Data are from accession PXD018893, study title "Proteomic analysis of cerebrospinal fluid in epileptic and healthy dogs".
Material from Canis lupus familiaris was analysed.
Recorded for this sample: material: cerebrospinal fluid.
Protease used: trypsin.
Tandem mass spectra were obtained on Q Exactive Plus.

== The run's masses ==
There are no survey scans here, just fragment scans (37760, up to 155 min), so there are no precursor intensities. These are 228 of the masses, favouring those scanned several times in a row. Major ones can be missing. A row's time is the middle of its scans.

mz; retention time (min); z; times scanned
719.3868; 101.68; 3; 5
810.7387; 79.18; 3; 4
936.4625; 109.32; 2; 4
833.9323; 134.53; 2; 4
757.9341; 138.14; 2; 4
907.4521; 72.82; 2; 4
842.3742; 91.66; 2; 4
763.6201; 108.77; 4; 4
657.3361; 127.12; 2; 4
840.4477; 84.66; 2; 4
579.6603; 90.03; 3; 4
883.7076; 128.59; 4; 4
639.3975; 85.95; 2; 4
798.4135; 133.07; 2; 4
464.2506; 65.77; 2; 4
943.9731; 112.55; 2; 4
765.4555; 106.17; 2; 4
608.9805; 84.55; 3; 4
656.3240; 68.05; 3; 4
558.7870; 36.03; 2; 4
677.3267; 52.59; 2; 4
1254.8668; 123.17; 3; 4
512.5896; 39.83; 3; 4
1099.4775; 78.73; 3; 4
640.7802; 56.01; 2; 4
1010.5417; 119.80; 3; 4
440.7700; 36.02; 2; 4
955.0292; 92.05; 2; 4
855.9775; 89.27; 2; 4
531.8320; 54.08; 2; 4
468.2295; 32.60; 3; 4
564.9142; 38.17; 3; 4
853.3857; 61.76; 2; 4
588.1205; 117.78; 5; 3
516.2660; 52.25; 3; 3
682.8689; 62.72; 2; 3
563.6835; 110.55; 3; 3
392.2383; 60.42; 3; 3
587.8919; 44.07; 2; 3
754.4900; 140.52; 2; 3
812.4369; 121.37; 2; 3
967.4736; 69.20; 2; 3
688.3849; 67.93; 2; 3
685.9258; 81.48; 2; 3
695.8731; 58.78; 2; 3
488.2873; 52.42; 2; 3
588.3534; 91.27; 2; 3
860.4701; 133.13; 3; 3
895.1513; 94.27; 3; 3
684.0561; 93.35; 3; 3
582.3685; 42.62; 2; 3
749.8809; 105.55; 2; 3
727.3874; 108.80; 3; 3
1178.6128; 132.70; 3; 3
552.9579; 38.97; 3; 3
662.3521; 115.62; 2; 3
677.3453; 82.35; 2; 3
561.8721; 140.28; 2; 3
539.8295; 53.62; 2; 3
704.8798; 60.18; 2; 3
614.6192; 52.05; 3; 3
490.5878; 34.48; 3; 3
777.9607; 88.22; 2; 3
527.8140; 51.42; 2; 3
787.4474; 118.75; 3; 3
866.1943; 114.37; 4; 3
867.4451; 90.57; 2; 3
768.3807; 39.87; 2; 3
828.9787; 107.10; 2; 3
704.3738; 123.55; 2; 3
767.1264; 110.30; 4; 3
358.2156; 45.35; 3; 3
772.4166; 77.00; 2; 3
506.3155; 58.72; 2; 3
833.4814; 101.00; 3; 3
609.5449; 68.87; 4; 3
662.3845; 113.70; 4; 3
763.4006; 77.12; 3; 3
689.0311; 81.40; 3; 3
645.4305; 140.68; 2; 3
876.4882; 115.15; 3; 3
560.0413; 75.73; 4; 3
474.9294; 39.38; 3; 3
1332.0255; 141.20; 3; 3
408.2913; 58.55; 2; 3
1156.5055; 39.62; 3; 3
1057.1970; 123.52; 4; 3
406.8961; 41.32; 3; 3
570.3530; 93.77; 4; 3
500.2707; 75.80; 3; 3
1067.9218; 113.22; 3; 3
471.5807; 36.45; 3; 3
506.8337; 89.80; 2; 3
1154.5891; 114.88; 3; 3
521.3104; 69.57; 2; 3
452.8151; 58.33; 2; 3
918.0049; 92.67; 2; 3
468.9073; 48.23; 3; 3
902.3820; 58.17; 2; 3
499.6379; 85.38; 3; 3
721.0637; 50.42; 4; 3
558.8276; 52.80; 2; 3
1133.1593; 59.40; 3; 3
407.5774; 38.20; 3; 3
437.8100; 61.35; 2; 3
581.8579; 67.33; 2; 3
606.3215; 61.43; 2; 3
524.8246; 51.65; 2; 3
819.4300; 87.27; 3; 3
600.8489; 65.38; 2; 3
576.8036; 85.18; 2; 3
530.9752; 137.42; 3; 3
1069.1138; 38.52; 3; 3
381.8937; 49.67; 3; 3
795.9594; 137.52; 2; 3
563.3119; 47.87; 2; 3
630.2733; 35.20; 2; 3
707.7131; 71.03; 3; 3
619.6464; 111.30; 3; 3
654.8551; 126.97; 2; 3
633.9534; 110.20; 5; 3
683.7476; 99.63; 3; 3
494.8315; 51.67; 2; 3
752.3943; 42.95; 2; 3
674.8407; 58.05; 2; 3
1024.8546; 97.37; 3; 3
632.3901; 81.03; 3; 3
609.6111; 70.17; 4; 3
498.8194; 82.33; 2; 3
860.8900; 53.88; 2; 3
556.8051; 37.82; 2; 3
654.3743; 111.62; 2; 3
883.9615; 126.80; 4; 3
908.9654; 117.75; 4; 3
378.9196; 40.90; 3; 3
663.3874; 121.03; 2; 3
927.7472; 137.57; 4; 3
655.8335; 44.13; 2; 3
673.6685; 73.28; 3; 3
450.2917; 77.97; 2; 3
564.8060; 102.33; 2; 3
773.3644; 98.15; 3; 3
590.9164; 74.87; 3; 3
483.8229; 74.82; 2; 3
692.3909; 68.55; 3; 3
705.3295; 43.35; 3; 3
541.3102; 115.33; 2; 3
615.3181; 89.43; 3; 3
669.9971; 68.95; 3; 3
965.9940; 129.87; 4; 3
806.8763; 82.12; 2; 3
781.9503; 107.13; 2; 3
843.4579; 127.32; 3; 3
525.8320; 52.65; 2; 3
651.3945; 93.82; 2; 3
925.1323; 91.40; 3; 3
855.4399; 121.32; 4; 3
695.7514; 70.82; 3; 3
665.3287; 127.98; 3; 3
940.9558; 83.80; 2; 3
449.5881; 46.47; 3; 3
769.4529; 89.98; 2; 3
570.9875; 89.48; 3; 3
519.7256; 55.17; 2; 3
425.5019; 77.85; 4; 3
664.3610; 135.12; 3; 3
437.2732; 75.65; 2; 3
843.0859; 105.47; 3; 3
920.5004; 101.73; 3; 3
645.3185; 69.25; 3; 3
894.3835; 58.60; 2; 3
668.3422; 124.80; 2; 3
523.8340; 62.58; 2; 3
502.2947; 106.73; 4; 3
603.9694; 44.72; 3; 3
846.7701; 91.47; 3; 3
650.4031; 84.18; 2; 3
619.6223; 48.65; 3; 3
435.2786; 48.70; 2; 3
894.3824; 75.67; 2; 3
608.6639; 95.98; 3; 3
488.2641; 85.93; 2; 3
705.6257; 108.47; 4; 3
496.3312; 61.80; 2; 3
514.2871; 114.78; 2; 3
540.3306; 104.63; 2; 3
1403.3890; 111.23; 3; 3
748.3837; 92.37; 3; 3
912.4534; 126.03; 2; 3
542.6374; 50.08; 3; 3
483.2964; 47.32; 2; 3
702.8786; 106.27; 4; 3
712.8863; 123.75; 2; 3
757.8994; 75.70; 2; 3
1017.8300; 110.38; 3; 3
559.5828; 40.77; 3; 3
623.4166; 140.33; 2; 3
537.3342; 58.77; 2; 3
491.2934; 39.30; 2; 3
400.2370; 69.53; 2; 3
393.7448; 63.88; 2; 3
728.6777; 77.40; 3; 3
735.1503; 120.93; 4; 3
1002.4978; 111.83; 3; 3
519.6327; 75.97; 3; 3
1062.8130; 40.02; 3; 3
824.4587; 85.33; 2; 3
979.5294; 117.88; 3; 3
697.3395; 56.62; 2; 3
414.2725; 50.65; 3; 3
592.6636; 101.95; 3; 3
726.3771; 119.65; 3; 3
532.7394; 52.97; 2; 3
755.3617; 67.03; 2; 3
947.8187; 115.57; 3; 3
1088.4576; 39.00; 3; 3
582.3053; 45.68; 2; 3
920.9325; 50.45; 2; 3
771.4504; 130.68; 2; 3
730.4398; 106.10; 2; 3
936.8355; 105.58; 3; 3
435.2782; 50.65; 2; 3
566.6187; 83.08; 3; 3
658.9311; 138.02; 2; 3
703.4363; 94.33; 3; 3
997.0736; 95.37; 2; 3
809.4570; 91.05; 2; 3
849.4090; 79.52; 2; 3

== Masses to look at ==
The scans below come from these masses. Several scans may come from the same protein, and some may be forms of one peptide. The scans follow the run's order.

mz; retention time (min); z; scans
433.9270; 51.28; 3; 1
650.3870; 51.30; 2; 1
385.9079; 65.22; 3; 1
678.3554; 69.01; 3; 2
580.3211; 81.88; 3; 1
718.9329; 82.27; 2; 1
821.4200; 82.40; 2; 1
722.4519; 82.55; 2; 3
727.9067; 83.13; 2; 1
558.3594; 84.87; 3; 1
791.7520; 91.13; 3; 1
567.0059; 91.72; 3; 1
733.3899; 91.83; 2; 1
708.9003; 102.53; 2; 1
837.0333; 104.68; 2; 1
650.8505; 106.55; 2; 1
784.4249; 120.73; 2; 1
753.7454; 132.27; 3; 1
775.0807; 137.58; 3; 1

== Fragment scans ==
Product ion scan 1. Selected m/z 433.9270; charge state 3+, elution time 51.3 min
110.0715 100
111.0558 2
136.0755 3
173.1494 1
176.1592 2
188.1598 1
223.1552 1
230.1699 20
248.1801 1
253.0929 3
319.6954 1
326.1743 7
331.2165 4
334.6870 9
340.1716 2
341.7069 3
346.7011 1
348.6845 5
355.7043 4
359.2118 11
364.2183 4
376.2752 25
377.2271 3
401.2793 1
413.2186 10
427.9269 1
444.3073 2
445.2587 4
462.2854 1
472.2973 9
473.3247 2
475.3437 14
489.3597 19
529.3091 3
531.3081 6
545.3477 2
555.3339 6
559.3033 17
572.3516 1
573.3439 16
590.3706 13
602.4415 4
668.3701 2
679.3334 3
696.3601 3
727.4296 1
Candidates, best first: {"[+229.1629]-EITHDVK[+229.1629]": "99%"}
Protein: Amyloid beta precursor like protein 2 (APLP2, A0A8C0M5I6)
Peak annotations:
| m/z | ion |
|---|---|
| 376.2752 | y1 |
| 475.3437 | y2 |
| 590.3706 | y3 |
| 727.4296 | y4 |
| 364.2183 | y4++ |
| 359.2118 | b1 |
| 472.2973 | b2 |
| 573.3439 | b3 |
| 355.7043 | b4++ |
| 413.2186 | b5++ |
| 555.3339 | b3-H2O |
| 346.7011 | b4-H2O++ |
| 331.2165 | a1 |
| 545.3477 | a3 |
| 427.9269 | p-H2O+++ |
| 253.0929 | HD internal |
| 110.0715 | immonium H |
| 230.1699 | cleaved tag |

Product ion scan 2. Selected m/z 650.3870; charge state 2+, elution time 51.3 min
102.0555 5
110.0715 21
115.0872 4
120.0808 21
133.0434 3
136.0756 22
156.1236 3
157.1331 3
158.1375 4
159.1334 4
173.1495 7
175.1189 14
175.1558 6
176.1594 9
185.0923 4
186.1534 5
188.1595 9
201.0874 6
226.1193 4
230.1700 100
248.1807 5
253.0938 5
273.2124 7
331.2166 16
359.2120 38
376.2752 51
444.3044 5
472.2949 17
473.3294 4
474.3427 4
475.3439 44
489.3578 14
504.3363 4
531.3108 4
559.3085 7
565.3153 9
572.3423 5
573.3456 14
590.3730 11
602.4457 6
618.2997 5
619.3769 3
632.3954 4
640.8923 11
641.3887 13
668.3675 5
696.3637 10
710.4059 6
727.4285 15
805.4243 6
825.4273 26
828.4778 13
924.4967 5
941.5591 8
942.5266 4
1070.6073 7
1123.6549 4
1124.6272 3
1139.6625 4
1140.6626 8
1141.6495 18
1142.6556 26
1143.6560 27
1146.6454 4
The same neutral mass as scan 1, in a different charge state and at about the same time. Recurring here: that scan's b1, b2, b3, y1, y2, y3 and y4.
Candidates, best first: {"[+229.1629]-EITHDVK[+229.1629]": "99%"}
Protein: Amyloid beta precursor like protein 2 (APLP2, A0A8C0M5I6)
Peak annotations:
| m/z | ion |
|---|---|
| 376.2752 | y1 |
| 475.3439 | y2 |
| 590.3730 | y3 |
| 727.4285 | y4 |
| 828.4778 | y5 |
| 941.5591 | y6 |
| 359.2120 | b1 |
| 472.2949 | b2 |
| 573.3456 | b3 |
| 710.4059 | b4 |
| 825.4273 | b5 |
| 924.4967 | b6 |
| 331.2166 | a1 |
| 444.3044 | a2 |
| 102.0555 | immonium E |
| 110.0715 | immonium H |
| 230.1700 | cleaved tag |

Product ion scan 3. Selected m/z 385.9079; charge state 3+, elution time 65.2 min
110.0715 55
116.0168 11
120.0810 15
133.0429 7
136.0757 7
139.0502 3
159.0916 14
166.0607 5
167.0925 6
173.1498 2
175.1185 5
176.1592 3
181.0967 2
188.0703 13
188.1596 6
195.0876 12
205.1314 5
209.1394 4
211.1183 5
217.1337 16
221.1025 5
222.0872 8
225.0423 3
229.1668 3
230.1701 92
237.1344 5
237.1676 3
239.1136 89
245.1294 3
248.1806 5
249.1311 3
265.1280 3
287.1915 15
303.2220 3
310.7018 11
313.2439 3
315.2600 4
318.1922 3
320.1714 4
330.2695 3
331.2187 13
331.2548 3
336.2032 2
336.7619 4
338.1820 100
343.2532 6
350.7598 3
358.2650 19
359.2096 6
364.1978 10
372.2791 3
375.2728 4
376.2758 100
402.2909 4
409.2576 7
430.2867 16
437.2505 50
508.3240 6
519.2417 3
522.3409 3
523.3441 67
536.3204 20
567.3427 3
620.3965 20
Candidates, best first: {"THVVVPFK[+229.1629]": "99%"}
Protein: Amyloid beta precursor like protein 2 (APLP2, A0A8C0M5I6)
Peak annotations:
| m/z | ion |
|---|---|
| 376.2758 | y1 |
| 523.3441 | y2 |
| 620.3965 | y3 |
| 310.7018 | y3++ |
| 239.1136 | b2 |
| 338.1820 | b3 |
| 437.2505 | b4 |
| 536.3204 | b5 |
| 358.2650 | y1-H2O |
| 221.1025 | b2-H2O |
| 320.1714 | b3-H2O |
| 211.1183 | a2 |
| 409.2576 | a4 |
| 508.3240 | a5 |
| 209.1394 | HV-CO internal |
| 217.1337 | PF-CO internal |
| 237.1344 | HV internal |
| 245.1294 | PF internal |
| 336.2032 | HVV internal |
| 110.0715 | immonium H |
| 120.0810 | immonium F |
| 230.1701 | cleaved tag |

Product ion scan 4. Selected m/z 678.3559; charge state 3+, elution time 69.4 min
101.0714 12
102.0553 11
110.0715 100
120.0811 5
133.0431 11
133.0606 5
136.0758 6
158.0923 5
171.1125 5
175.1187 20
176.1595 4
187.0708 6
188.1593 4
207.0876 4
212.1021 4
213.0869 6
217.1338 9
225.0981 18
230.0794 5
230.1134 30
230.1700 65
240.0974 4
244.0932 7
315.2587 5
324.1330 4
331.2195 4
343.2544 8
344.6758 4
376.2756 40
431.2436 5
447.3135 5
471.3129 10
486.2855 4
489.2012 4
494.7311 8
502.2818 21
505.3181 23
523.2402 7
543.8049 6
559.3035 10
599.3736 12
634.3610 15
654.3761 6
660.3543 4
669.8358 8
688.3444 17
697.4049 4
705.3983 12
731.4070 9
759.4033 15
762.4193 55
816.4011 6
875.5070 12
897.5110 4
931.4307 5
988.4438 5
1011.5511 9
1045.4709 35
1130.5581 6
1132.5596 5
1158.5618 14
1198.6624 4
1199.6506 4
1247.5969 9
Candidates, best first: {"[+229.1629]-GSGAGEQDGGLIGAEEK[+229.1629]": "99%"}
Protein: Amyloid beta precursor like protein 2 (APLP2, A0A8C0M5I6)
Peak annotations:
| m/z | ion |
|---|---|
| 376.2756 | y1 |
| 505.3181 | y2 |
| 634.3610 | y3 |
| 705.3983 | y4 |
| 762.4193 | y5 |
| 875.5070 | y6 |
| 431.2436 | b3 |
| 502.2818 | b4 |
| 559.3035 | b5 |
| 688.3444 | b6 |
| 816.4011 | b7 |
| 931.4307 | b8 |
| 988.4438 | b9 |
| 1045.4709 | b10 |
| 1158.5618 | b11 |
| 486.2855 | y7-NH3++ |
| 1199.6506 | y10-H2O |
| 660.3543 | a6 |
| 1130.5581 | a11 |
| 230.0794 | DGG internal |
| 101.0714 | immonium Q |
| 102.0553 | immonium E |
| 230.1700 | cleaved tag |

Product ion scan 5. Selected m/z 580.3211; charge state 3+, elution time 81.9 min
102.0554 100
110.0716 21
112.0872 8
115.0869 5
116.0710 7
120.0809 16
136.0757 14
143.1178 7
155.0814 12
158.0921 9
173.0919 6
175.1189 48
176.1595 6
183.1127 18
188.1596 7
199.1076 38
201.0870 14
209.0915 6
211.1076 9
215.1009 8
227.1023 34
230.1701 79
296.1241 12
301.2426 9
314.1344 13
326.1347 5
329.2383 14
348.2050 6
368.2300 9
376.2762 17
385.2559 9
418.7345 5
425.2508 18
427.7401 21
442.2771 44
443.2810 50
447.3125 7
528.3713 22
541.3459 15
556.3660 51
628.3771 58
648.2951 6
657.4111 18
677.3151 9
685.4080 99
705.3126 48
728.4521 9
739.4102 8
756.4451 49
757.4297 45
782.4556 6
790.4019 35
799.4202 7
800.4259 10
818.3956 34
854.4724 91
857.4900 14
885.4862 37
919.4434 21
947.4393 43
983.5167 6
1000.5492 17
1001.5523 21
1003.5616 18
Candidates, best first: {"[+229.1629]-VGGLEAEPESVGPLR": "99%"}
Protein: Amyloid beta precursor like protein 2 (APLP2, A0A8C0M5I6)
Peak annotations:
| m/z | ion |
|---|---|
| 175.1189 | y1 |
| 385.2559 | y3 |
| 442.2771 | y4 |
| 541.3459 | y5 |
| 628.3771 | y6 |
| 854.4724 | y8 |
| 427.7401 | y8++ |
| 983.5167 | y9 |
| 329.2383 | b1 |
| 443.2810 | b3 |
| 556.3660 | b4 |
| 685.4080 | b5 |
| 756.4451 | b6 |
| 885.4862 | b7 |
| 158.0921 | y1-NH3 |
| 368.2300 | y3-NH3 |
| 425.2508 | y4-NH3 |
| 739.4102 | y7-H2O |
| 418.7345 | y8-H2O++ |
| 301.2426 | a1 |
| 528.3713 | a4 |
| 657.4111 | a5 |
| 728.4521 | a6 |
| 857.4900 | a7 |
| 155.0814 | GP internal |
| 173.0919 | EA-CO internal |
| 199.1076 | EP-CO internal |
| 201.0870 | EA internal |
| 209.0915 | EP-H2O internal |
| 227.1023 | EP internal |
| 296.1241 | PES-H2O internal |
| 314.1344 | PES internal |
| 102.0554 | immonium E |
| 112.0872 | immonium R-NH3 |
| 230.1701 | cleaved tag |

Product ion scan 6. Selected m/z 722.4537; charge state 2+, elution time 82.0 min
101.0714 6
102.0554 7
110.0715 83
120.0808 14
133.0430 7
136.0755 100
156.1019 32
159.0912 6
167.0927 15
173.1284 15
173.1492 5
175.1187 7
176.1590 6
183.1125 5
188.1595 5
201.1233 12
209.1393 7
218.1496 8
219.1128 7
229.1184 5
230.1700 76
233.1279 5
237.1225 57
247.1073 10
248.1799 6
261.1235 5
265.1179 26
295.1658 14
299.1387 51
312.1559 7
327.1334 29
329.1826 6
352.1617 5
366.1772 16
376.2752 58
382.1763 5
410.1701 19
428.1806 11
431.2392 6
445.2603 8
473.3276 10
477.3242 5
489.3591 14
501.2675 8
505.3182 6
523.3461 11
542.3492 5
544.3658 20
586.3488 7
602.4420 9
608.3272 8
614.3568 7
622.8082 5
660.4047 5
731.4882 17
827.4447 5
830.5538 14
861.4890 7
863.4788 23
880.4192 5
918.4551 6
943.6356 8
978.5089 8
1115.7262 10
Candidates, best first: {"ALC[+57.0215]RLVELLK[+229.1629]": "90%"}
Protein: WASH complex subunit 4 (WASHC4, A0A8C0PXD2)
Peak annotations:
| m/z | ion |
|---|---|
| 376.2752 | y1 |
| 489.3591 | y2 |
| 602.4420 | y3 |
| 731.4882 | y4 |
| 830.5538 | y5 |
| 943.6356 | y6 |
| 102.0554 | immonium E |
| 133.0430 | immonium C(cam) |
| 230.1700 | cleaved tag |

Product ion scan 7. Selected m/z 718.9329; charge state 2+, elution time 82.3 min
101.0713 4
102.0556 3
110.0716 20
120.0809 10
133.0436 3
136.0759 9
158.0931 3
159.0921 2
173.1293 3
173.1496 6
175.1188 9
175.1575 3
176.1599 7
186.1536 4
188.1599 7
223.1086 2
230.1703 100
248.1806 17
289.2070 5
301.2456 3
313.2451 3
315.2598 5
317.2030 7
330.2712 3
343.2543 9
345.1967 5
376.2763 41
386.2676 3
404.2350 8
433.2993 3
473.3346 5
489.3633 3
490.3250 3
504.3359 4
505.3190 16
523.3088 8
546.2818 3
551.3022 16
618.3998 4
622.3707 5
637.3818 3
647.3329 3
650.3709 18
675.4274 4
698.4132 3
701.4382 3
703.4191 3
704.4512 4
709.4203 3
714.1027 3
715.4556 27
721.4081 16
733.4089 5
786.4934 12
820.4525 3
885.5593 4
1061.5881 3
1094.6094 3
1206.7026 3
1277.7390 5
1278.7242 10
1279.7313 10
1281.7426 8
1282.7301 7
Candidates, best first: {"[+229.1629]-SSFVAPLEK[+229.1629] with an M+1 precursor": "90%"}
Protein: Serpin family F member 1 (SERPINF1, A0A8C0PWC9)
Peak annotations:
| m/z | ion |
|---|---|
| 376.2763 | y1 |
| 505.3190 | y2 |
| 618.3998 | y3 |
| 715.4556 | y4 |
| 786.4934 | y5 |
| 885.5593 | y6 |
| 317.2030 | b1 |
| 404.2350 | b2 |
| 551.3022 | b3 |
| 650.3709 | b4 |
| 721.4081 | b5 |
| 289.2070 | a1 |
| 523.3088 | a3 |
| 709.4203 | p-H2O++ |
| 102.0556 | immonium E |
| 120.0809 | immonium F |
| 230.1703 | cleaved tag |
Probable second peptide in the scan: [+229.1629]-IFQDSIQK[+229.1629] [z=2] - b2 490.3250, y2 504.3359, y4 704.4512, b4 733.4089, b7 1061.5881, y7 1094.6094

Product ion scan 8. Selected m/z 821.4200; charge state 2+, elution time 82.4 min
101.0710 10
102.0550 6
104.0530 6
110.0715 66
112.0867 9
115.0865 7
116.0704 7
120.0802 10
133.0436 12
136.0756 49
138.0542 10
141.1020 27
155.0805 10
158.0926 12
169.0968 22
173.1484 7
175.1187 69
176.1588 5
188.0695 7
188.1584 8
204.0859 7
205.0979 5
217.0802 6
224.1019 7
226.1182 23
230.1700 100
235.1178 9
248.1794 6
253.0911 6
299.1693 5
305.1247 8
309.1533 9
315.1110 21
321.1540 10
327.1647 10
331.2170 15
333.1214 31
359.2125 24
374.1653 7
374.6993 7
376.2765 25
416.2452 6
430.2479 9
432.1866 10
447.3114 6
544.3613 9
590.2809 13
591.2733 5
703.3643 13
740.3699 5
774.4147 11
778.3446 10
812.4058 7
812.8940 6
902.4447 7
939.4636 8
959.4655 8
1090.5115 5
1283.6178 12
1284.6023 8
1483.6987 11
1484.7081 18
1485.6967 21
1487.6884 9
Candidates, best first: {"[+229.1629]-EAC[+57.0215]LAQGMTLYR": "99%"}
Protein: Amyloid beta precursor like protein 2 (APLP2, A0A8C0M5I6)
Peak annotations:
| m/z | ion |
|---|---|
| 175.1187 | y1 |
| 740.3699 | y6 |
| 939.4636 | y8 |
| 1283.6178 | y11 |
| 359.2125 | b1 |
| 430.2479 | b2 |
| 590.2809 | b3 |
| 703.3643 | b4 |
| 774.4147 | b5 |
| 902.4447 | b6 |
| 959.4655 | b7 |
| 1090.5115 | b8 |
| 158.0926 | y1-NH3 |
| 321.1540 | y2-NH3 |
| 331.2170 | a1 |
| 812.4058 | p-H2O++ |
| 812.8940 | p-NH3++ |
| 101.0710 | immonium Q |
| 102.0550 | immonium E |
| 104.0530 | immonium M |
| 112.0867 | immonium R-NH3 |
| 133.0436 | immonium C(cam) |
| 136.0756 | immonium Y |
| 230.1700 | cleaved tag |

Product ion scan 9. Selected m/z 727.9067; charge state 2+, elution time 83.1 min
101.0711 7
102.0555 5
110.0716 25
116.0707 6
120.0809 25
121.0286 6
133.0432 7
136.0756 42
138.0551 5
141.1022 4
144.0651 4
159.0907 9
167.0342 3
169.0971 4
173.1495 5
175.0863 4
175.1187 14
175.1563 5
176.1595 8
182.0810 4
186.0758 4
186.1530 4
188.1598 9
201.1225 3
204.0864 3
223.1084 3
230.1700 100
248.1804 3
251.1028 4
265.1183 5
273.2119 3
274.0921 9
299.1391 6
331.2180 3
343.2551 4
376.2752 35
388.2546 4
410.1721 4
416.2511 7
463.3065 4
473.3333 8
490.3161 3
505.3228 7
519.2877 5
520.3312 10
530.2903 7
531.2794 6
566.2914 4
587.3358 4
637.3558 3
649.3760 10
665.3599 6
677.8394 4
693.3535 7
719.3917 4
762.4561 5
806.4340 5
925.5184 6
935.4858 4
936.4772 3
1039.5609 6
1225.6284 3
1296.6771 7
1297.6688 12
Candidates, best first: {"[+229.1629]-WNYIEGSK[+229.1629]": "99%"}
Protein: Carnosine dipeptidase 1 (CNDP1, A0A8C0LUC6)
Peak annotations:
| m/z | ion |
|---|---|
| 376.2752 | y1 |
| 463.3065 | y2 |
| 520.3312 | y3 |
| 649.3760 | y4 |
| 762.4561 | y5 |
| 925.5184 | y6 |
| 1039.5609 | y7 |
| 416.2511 | b1 |
| 530.2903 | b2 |
| 693.3535 | b3 |
| 806.4340 | b4 |
| 935.4858 | b5 |
| 388.2546 | a1 |
| 665.3599 | a3 |
| 719.3917 | p-NH3++ |
| 102.0555 | immonium E |
| 136.0756 | immonium Y |
| 159.0907 | immonium W |
| 230.1700 | cleaved tag |

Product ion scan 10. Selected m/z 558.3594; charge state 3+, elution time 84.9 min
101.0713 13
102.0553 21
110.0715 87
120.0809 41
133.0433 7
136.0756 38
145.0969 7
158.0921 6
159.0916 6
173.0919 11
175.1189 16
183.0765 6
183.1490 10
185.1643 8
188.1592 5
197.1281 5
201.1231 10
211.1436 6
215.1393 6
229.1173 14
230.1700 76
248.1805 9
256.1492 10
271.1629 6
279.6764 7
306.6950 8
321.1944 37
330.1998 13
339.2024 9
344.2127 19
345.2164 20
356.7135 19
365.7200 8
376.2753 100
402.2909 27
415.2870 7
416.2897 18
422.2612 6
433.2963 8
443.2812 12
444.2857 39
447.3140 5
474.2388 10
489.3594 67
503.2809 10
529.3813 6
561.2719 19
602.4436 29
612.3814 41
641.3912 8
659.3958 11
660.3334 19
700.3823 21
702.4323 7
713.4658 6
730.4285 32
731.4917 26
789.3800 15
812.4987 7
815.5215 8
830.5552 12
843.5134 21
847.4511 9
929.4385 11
Against scan 6, the neutral mass is about 229.16 Da heavier. Shared peaks include scan 6's y1, y2, y3, y4 and y5.
Candidates, best first: {"[+229.1629]-ALC[+57.0215]RLVELLK[+229.1629]": "90%"}
Protein: WASH complex subunit 4 (WASHC4, A0A8C0PXD2)
Peak annotations:
| m/z | ion |
|---|---|
| 376.2753 | y1 |
| 489.3594 | y2 |
| 602.4436 | y3 |
| 731.4917 | y4 |
| 830.5552 | y5 |
| 730.4285 | b4 |
| 365.7200 | b4++ |
| 843.5134 | b5 |
| 422.2612 | b5++ |
| 713.4658 | y4-H2O |
| 356.7135 | b4-H2O++ |
| 702.4323 | a4 |
| 815.5215 | a5 |
| 102.0553 | immonium E |
| 133.0433 | immonium C(cam) |
| 230.1700 | cleaved tag |

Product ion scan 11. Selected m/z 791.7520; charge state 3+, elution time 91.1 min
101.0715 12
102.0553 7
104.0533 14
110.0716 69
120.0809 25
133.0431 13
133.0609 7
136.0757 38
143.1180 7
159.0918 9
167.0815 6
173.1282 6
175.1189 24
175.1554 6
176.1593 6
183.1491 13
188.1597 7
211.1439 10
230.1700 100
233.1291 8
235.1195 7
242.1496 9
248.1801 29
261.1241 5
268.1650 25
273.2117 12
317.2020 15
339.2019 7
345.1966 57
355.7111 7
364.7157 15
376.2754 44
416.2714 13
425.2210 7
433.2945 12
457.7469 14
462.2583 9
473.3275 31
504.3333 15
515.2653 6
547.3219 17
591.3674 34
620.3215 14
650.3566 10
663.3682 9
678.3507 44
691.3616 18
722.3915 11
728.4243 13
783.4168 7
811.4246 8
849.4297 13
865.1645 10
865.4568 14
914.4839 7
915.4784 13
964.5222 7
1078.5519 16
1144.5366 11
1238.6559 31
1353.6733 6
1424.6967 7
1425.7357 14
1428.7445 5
Candidates, best first: {"[+229.1629]-SVMMLPLGAVDDGEHSQK[+229.1629] with an M+1 precursor": "99%"}
Protein: Carnosine dipeptidase 1 (CNDP1, A0A8C0LUC6)
Peak annotations:
| m/z | ion |
|---|---|
| 376.2754 | y1 |
| 504.3333 | y2 |
| 591.3674 | y3 |
| 728.4243 | y4 |
| 364.7157 | y4++ |
| 914.4839 | y6 |
| 457.7469 | y6++ |
| 515.2653 | y7++ |
| 1144.5366 | y8 |
| 317.2020 | b1 |
| 416.2714 | b2 |
| 678.3507 | b4 |
| 355.7111 | y4-H2O++ |
| 1353.6733 | y11-H2O |
| 650.3566 | a4 |
| 242.1496 | LGA internal |
| 268.1650 | PLG internal |
| 339.2019 | PLGA internal |
| 101.0715 | immonium Q |
| 102.0553 | immonium E |
| 104.0533 | immonium M |
| 110.0716 | immonium H |
| 230.1700 | cleaved tag |

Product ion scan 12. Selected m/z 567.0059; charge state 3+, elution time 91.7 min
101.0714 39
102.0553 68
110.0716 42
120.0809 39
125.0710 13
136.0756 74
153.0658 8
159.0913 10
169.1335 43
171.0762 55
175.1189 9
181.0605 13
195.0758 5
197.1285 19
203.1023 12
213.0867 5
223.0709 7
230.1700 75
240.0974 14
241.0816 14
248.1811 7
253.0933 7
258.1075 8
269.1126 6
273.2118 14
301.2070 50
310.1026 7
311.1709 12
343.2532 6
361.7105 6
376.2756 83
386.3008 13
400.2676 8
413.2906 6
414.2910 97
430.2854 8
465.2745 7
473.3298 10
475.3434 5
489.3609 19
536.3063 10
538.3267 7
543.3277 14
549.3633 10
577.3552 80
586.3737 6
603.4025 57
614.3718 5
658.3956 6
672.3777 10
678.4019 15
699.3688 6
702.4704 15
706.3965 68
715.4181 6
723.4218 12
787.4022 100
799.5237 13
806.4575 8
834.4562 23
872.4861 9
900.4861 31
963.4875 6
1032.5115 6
Candidates, best first: {"[+229.1629]-ALEEDLPVNIK[+229.1629]": "99%"}
Protein: Carnosine dipeptidase 1 (CNDP1, A0A8C0LUC6)
Peak annotations:
| m/z | ion |
|---|---|
| 376.2756 | y1 |
| 489.3609 | y2 |
| 603.4025 | y3 |
| 702.4704 | y4 |
| 799.5237 | y5 |
| 400.2676 | y5++ |
| 301.2070 | b1 |
| 414.2910 | b2 |
| 672.3777 | b4 |
| 787.4022 | b5 |
| 900.4861 | b6 |
| 586.3737 | y3-NH3 |
| 273.2118 | a1 |
| 386.3008 | a2 |
| 872.4861 | a6 |
| 311.1709 | PVN internal |
| 102.0553 | immonium E |
| 230.1700 | cleaved tag |

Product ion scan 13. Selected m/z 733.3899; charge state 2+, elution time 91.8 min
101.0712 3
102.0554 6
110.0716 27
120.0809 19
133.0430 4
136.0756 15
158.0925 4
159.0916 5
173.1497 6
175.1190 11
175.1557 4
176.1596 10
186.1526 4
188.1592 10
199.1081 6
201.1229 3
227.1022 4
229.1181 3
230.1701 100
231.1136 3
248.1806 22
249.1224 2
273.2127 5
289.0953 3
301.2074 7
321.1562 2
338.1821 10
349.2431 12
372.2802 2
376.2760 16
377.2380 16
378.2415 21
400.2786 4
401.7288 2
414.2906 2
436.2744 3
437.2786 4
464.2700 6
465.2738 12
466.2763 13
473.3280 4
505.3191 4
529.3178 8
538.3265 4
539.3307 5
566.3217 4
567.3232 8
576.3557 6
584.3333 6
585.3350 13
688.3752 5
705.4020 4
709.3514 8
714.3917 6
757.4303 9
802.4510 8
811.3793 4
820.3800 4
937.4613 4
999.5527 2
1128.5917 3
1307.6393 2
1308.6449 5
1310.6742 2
Candidates, best first: {"[+229.1629]-AIDLDLEEYR": "99%"}
Protein: Carnosine dipeptidase 1 (CNDP1, A0A8C0LUC6)
Peak annotations:
| m/z | ion |
|---|---|
| 175.1190 | y1 |
| 338.1821 | y2 |
| 709.3514 | y5 |
| 937.4613 | y7 |
| 301.2074 | b1 |
| 414.2906 | b2 |
| 529.3178 | b3 |
| 757.4303 | b5 |
| 999.5527 | b7 |
| 1128.5917 | b8 |
| 158.0925 | y1-NH3 |
| 321.1562 | y2-NH3 |
| 273.2127 | a1 |
| 102.0554 | immonium E |
| 136.0756 | immonium Y |
| 230.1701 | cleaved tag |

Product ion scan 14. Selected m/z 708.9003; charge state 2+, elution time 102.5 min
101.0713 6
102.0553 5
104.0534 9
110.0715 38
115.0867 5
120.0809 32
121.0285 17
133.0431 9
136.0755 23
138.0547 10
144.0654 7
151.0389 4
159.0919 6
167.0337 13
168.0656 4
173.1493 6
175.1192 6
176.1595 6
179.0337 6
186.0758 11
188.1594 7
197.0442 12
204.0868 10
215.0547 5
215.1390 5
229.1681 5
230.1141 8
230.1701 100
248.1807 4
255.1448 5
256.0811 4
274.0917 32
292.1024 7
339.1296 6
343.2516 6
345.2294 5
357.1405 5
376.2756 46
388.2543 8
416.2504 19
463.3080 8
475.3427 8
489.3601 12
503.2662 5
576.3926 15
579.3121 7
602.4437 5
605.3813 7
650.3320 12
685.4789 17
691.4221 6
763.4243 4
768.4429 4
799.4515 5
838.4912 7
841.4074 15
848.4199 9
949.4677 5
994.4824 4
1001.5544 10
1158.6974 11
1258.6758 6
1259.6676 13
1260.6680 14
Candidates, best first: {"[+229.1629]-WYFDLSK[+229.1629]": "99%"}
Protein: Amyloid beta precursor like protein 2 (APLP2, A0A8C0M5I6)
Peak annotations:
| m/z | ion |
|---|---|
| 376.2756 | y1 |
| 463.3080 | y2 |
| 576.3926 | y3 |
| 691.4221 | y4 |
| 838.4912 | y5 |
| 1001.5544 | y6 |
| 416.2504 | b1 |
| 579.3121 | b2 |
| 841.4074 | b4 |
| 388.2543 | a1 |
| 120.0809 | immonium F |
| 136.0755 | immonium Y |
| 159.0919 | immonium W |
| 230.1701 | cleaved tag |
Probable second peptide in the scan: [+229.1629]-GDTFIC[+57.0215]AVMHEALHNHYTQK[+229.1629] [z=4] - b3 503.2662, y3 605.3813, b4 650.3320, b5 763.4243, y4 768.4429, b7 994.4824

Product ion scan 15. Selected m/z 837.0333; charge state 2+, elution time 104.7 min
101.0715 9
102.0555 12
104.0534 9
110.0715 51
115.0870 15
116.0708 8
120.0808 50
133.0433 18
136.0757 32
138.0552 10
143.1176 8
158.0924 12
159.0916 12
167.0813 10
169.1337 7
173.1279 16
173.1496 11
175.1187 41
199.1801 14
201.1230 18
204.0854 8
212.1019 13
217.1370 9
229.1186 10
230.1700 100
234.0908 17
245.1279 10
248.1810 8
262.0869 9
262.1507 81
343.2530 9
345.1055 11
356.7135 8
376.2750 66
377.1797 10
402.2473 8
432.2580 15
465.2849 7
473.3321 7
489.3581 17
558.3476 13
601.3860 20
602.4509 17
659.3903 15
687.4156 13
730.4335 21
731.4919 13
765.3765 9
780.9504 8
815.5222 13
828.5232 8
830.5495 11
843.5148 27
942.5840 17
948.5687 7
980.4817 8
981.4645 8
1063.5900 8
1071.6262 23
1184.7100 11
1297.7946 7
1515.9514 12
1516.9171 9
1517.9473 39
The same neutral mass as scan 10, in a different charge state, but 20 min later. The peaks in common include scan 10's b4, b5, y1, y2, y3 and y4.
Candidates, best first: {"[+229.1629]-ALC[+57.0215]RLVELLK[+229.1629]": "98%"}
Protein: WASH complex subunit 4 (WASHC4, A0A8C0PXD2)
Peak annotations:
| m/z | ion |
|---|---|
| 376.2750 | y1 |
| 489.3581 | y2 |
| 602.4509 | y3 |
| 731.4919 | y4 |
| 730.4335 | b4 |
| 843.5148 | b5 |
| 942.5840 | b6 |
| 1071.6262 | b7 |
| 1184.7100 | b8 |
| 1297.7946 | b9 |
| 815.5222 | a5 |
| 828.5232 | p-NH3++ |
| 102.0555 | immonium E |
| 133.0433 | immonium C(cam) |
| 230.1700 | cleaved tag |

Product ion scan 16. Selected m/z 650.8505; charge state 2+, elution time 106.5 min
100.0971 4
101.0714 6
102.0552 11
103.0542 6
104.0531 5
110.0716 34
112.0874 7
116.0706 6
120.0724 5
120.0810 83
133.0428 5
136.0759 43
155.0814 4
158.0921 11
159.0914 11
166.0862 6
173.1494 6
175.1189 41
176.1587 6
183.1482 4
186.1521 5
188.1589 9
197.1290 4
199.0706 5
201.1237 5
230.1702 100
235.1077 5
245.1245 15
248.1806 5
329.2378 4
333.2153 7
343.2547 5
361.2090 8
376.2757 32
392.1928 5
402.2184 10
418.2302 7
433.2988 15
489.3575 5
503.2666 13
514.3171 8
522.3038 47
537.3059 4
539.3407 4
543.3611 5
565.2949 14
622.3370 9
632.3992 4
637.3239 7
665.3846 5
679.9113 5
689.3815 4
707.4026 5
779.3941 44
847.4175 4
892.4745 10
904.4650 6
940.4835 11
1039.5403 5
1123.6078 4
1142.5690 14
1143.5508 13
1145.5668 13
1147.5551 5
Candidates, best first: {"[+229.1629]-MGFVDLFSR": "99%"}
Protein: Serpin family A member 4 (SERPINA4, A0A8C0QCK2)
Peak annotations:
| m/z | ion |
|---|---|
| 175.1189 | y1 |
| 522.3038 | y4 |
| 637.3239 | y5 |
| 940.4835 | y8 |
| 361.2090 | b1 |
| 418.2302 | b2 |
| 565.2949 | b3 |
| 779.3941 | b5 |
| 892.4745 | b6 |
| 1039.5403 | b7 |
| 158.0921 | y1-NH3 |
| 245.1245 | y2-NH3 |
| 392.1928 | y3-NH3 |
| 333.2153 | a1 |
| 537.3059 | a3 |
| 104.0531 | immonium M |
| 112.0874 | immonium R-NH3 |
| 120.0810 | immonium F |
| 230.1702 | cleaved tag |

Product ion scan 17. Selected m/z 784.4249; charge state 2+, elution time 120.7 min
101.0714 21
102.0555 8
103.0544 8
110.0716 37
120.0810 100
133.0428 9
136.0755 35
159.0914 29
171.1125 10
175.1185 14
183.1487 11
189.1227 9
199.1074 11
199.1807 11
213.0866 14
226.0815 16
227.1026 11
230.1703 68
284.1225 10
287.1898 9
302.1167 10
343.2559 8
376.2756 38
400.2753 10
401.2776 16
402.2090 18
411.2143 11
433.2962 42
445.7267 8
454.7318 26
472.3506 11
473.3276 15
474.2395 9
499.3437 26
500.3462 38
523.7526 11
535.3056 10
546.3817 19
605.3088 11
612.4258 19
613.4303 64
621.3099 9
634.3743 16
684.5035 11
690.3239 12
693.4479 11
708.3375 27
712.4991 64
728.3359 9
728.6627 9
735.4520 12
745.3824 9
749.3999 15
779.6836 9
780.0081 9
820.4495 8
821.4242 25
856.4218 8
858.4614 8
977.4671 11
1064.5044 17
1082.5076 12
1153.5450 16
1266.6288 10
Candidates, best first: {"[+229.1629]-EDFSLSSSALIGL": "99%"}
Protein: Amyloid beta precursor like protein 2 (APLP2, A0A8C0M5I6)
Peak annotations:
| m/z | ion |
|---|---|
| 189.1227 | y2 |
| 474.2395 | b2 |
| 621.3099 | b3 |
| 708.3375 | b4 |
| 821.4242 | b5 |
| 1082.5076 | b8 |
| 1153.5450 | b9 |
| 1266.6288 | b10 |
| 171.1125 | y2-H2O |
| 690.3239 | b4-H2O |
| 977.4671 | b7-H2O |
| 1064.5044 | b8-H2O |
| 102.0555 | immonium E |
| 120.0810 | immonium F |
| 230.1703 | cleaved tag |

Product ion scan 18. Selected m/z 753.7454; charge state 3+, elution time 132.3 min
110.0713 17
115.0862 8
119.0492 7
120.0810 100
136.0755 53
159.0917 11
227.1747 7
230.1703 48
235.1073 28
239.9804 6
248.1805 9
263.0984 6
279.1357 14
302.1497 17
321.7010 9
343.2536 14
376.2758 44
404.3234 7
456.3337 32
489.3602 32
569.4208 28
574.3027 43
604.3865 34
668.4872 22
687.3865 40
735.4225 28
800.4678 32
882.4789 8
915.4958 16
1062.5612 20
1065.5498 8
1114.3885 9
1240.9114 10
Candidates, best first: unassigned

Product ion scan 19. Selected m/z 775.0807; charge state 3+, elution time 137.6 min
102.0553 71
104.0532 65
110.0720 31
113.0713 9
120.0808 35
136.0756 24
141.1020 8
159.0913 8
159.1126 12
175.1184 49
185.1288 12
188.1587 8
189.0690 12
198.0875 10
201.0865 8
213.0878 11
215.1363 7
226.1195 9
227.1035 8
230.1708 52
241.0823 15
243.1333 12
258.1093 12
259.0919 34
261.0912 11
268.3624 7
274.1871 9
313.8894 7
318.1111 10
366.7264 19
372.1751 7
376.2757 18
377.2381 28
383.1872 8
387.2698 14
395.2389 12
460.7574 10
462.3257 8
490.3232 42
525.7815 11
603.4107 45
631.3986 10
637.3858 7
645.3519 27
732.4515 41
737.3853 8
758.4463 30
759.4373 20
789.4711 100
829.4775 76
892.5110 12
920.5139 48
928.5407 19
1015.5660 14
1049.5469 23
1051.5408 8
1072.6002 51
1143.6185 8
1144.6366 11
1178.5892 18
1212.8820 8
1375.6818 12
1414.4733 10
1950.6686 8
Candidates, best first: {"[+229.1629]-FIIEGMEEAGSVALEELVR with an M+2 precursor": "99%"}
Protein: Carnosine dipeptidase 1 (CNDP1, A0A8C0LUC6)
Peak annotations:
| m/z | ion |
|---|---|
| 175.1184 | y1 |
| 274.1871 | y2 |
| 387.2698 | y3 |
| 645.3519 | y5 |
| 758.4463 | y6 |
| 829.4775 | y7 |
| 928.5407 | y8 |
| 1015.5660 | y9 |
| 1072.6002 | y10 |
| 1143.6185 | y11 |
| 377.2381 | b1 |
| 490.3232 | b2 |
| 603.4107 | b3 |
| 732.4515 | b4 |
| 789.4711 | b5 |
| 920.5139 | b6 |
| 1049.5469 | b7 |
| 1178.5892 | b8 |
| 1375.6818 | b11-H2O |
| 462.3257 | a2 |
| 892.5110 | a6 |
| 185.1288 | AL internal |
| 189.0690 | GM internal |
| 201.0865 | EA internal |
| 241.0823 | EE-H2O internal |
| 243.1333 | IE internal |
| 258.1093 | EAG internal |
| 259.0919 | EE internal |
| 261.0912 | ME internal |
| 318.1111 | EGM internal |
| 372.1751 | LEE internal |
| 102.0553 | immonium E |
| 104.0532 | immonium M |
| 120.0808 | immonium F |
| 230.1708 | cleaved tag |

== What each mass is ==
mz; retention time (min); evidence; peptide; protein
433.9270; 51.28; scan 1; [+229.1629]-EITHDVK[+229.1629]; APLP2
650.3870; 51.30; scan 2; [+229.1629]-EITHDVK[+229.1629]; APLP2
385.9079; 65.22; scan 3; THVVVPFK[+229.1629]; APLP2
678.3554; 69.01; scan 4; [+229.1629]-GSGAGEQDGGLIGAEEK[+229.1629]; APLP2
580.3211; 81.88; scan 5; [+229.1629]-VGGLEAEPESVGPLR; APLP2
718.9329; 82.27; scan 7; [+229.1629]-SSFVAPLEK[+229.1629] with an M+1 precursor; SERPINF1
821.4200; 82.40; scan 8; [+229.1629]-EAC[+57.0215]LAQGMTLYR; APLP2
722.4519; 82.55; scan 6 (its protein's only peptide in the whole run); ALC[+57.0215]RLVELLK[+229.1629]; WASHC4 (rests on one peptide)
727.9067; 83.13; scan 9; [+229.1629]-WNYIEGSK[+229.1629]; CNDP1
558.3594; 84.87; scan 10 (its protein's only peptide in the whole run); [+229.1629]-ALC[+57.0215]RLVELLK[+229.1629]; WASHC4 (rests on one peptide)
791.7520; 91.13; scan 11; [+229.1629]-SVMMLPLGAVDDGEHSQK[+229.1629] with an M+1 precursor; CNDP1
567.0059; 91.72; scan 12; [+229.1629]-ALEEDLPVNIK[+229.1629]; CNDP1
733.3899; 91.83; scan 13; [+229.1629]-AIDLDLEEYR; CNDP1
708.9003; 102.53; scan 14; [+229.1629]-WYFDLSK[+229.1629]; APLP2
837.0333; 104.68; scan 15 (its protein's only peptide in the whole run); [+229.1629]-ALC[+57.0215]RLVELLK[+229.1629]; WASHC4 (rests on one peptide)
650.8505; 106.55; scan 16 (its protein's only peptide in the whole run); [+229.1629]-MGFVDLFSR; SERPINA4 (rests on one peptide)
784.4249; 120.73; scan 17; [+229.1629]-EDFSLSSSALIGL; APLP2
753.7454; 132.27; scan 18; no label; -
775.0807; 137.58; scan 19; [+229.1629]-FIIEGMEEAGSVALEELVR with an M+2 precursor; CNDP1

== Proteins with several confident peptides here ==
- Scans 1, 2, 3, 4, 5, 8, 14 and 17: 7 peptides of Amyloid beta precursor like protein 2 (APLP2, A0A8C0M5I6). These scans cover residues 125-132, 172-183, 301-307, 326-332, 625-641 and 671-698 of its 763 residues.
- Scans 9, 11, 12, 13 and 19: 5 peptides of Carnosine dipeptidase 1 (CNDP1, A0A8C0LUC6). These scans cover residues 210-239, 340-349, 492-509 and 515-522 of its 535 residues.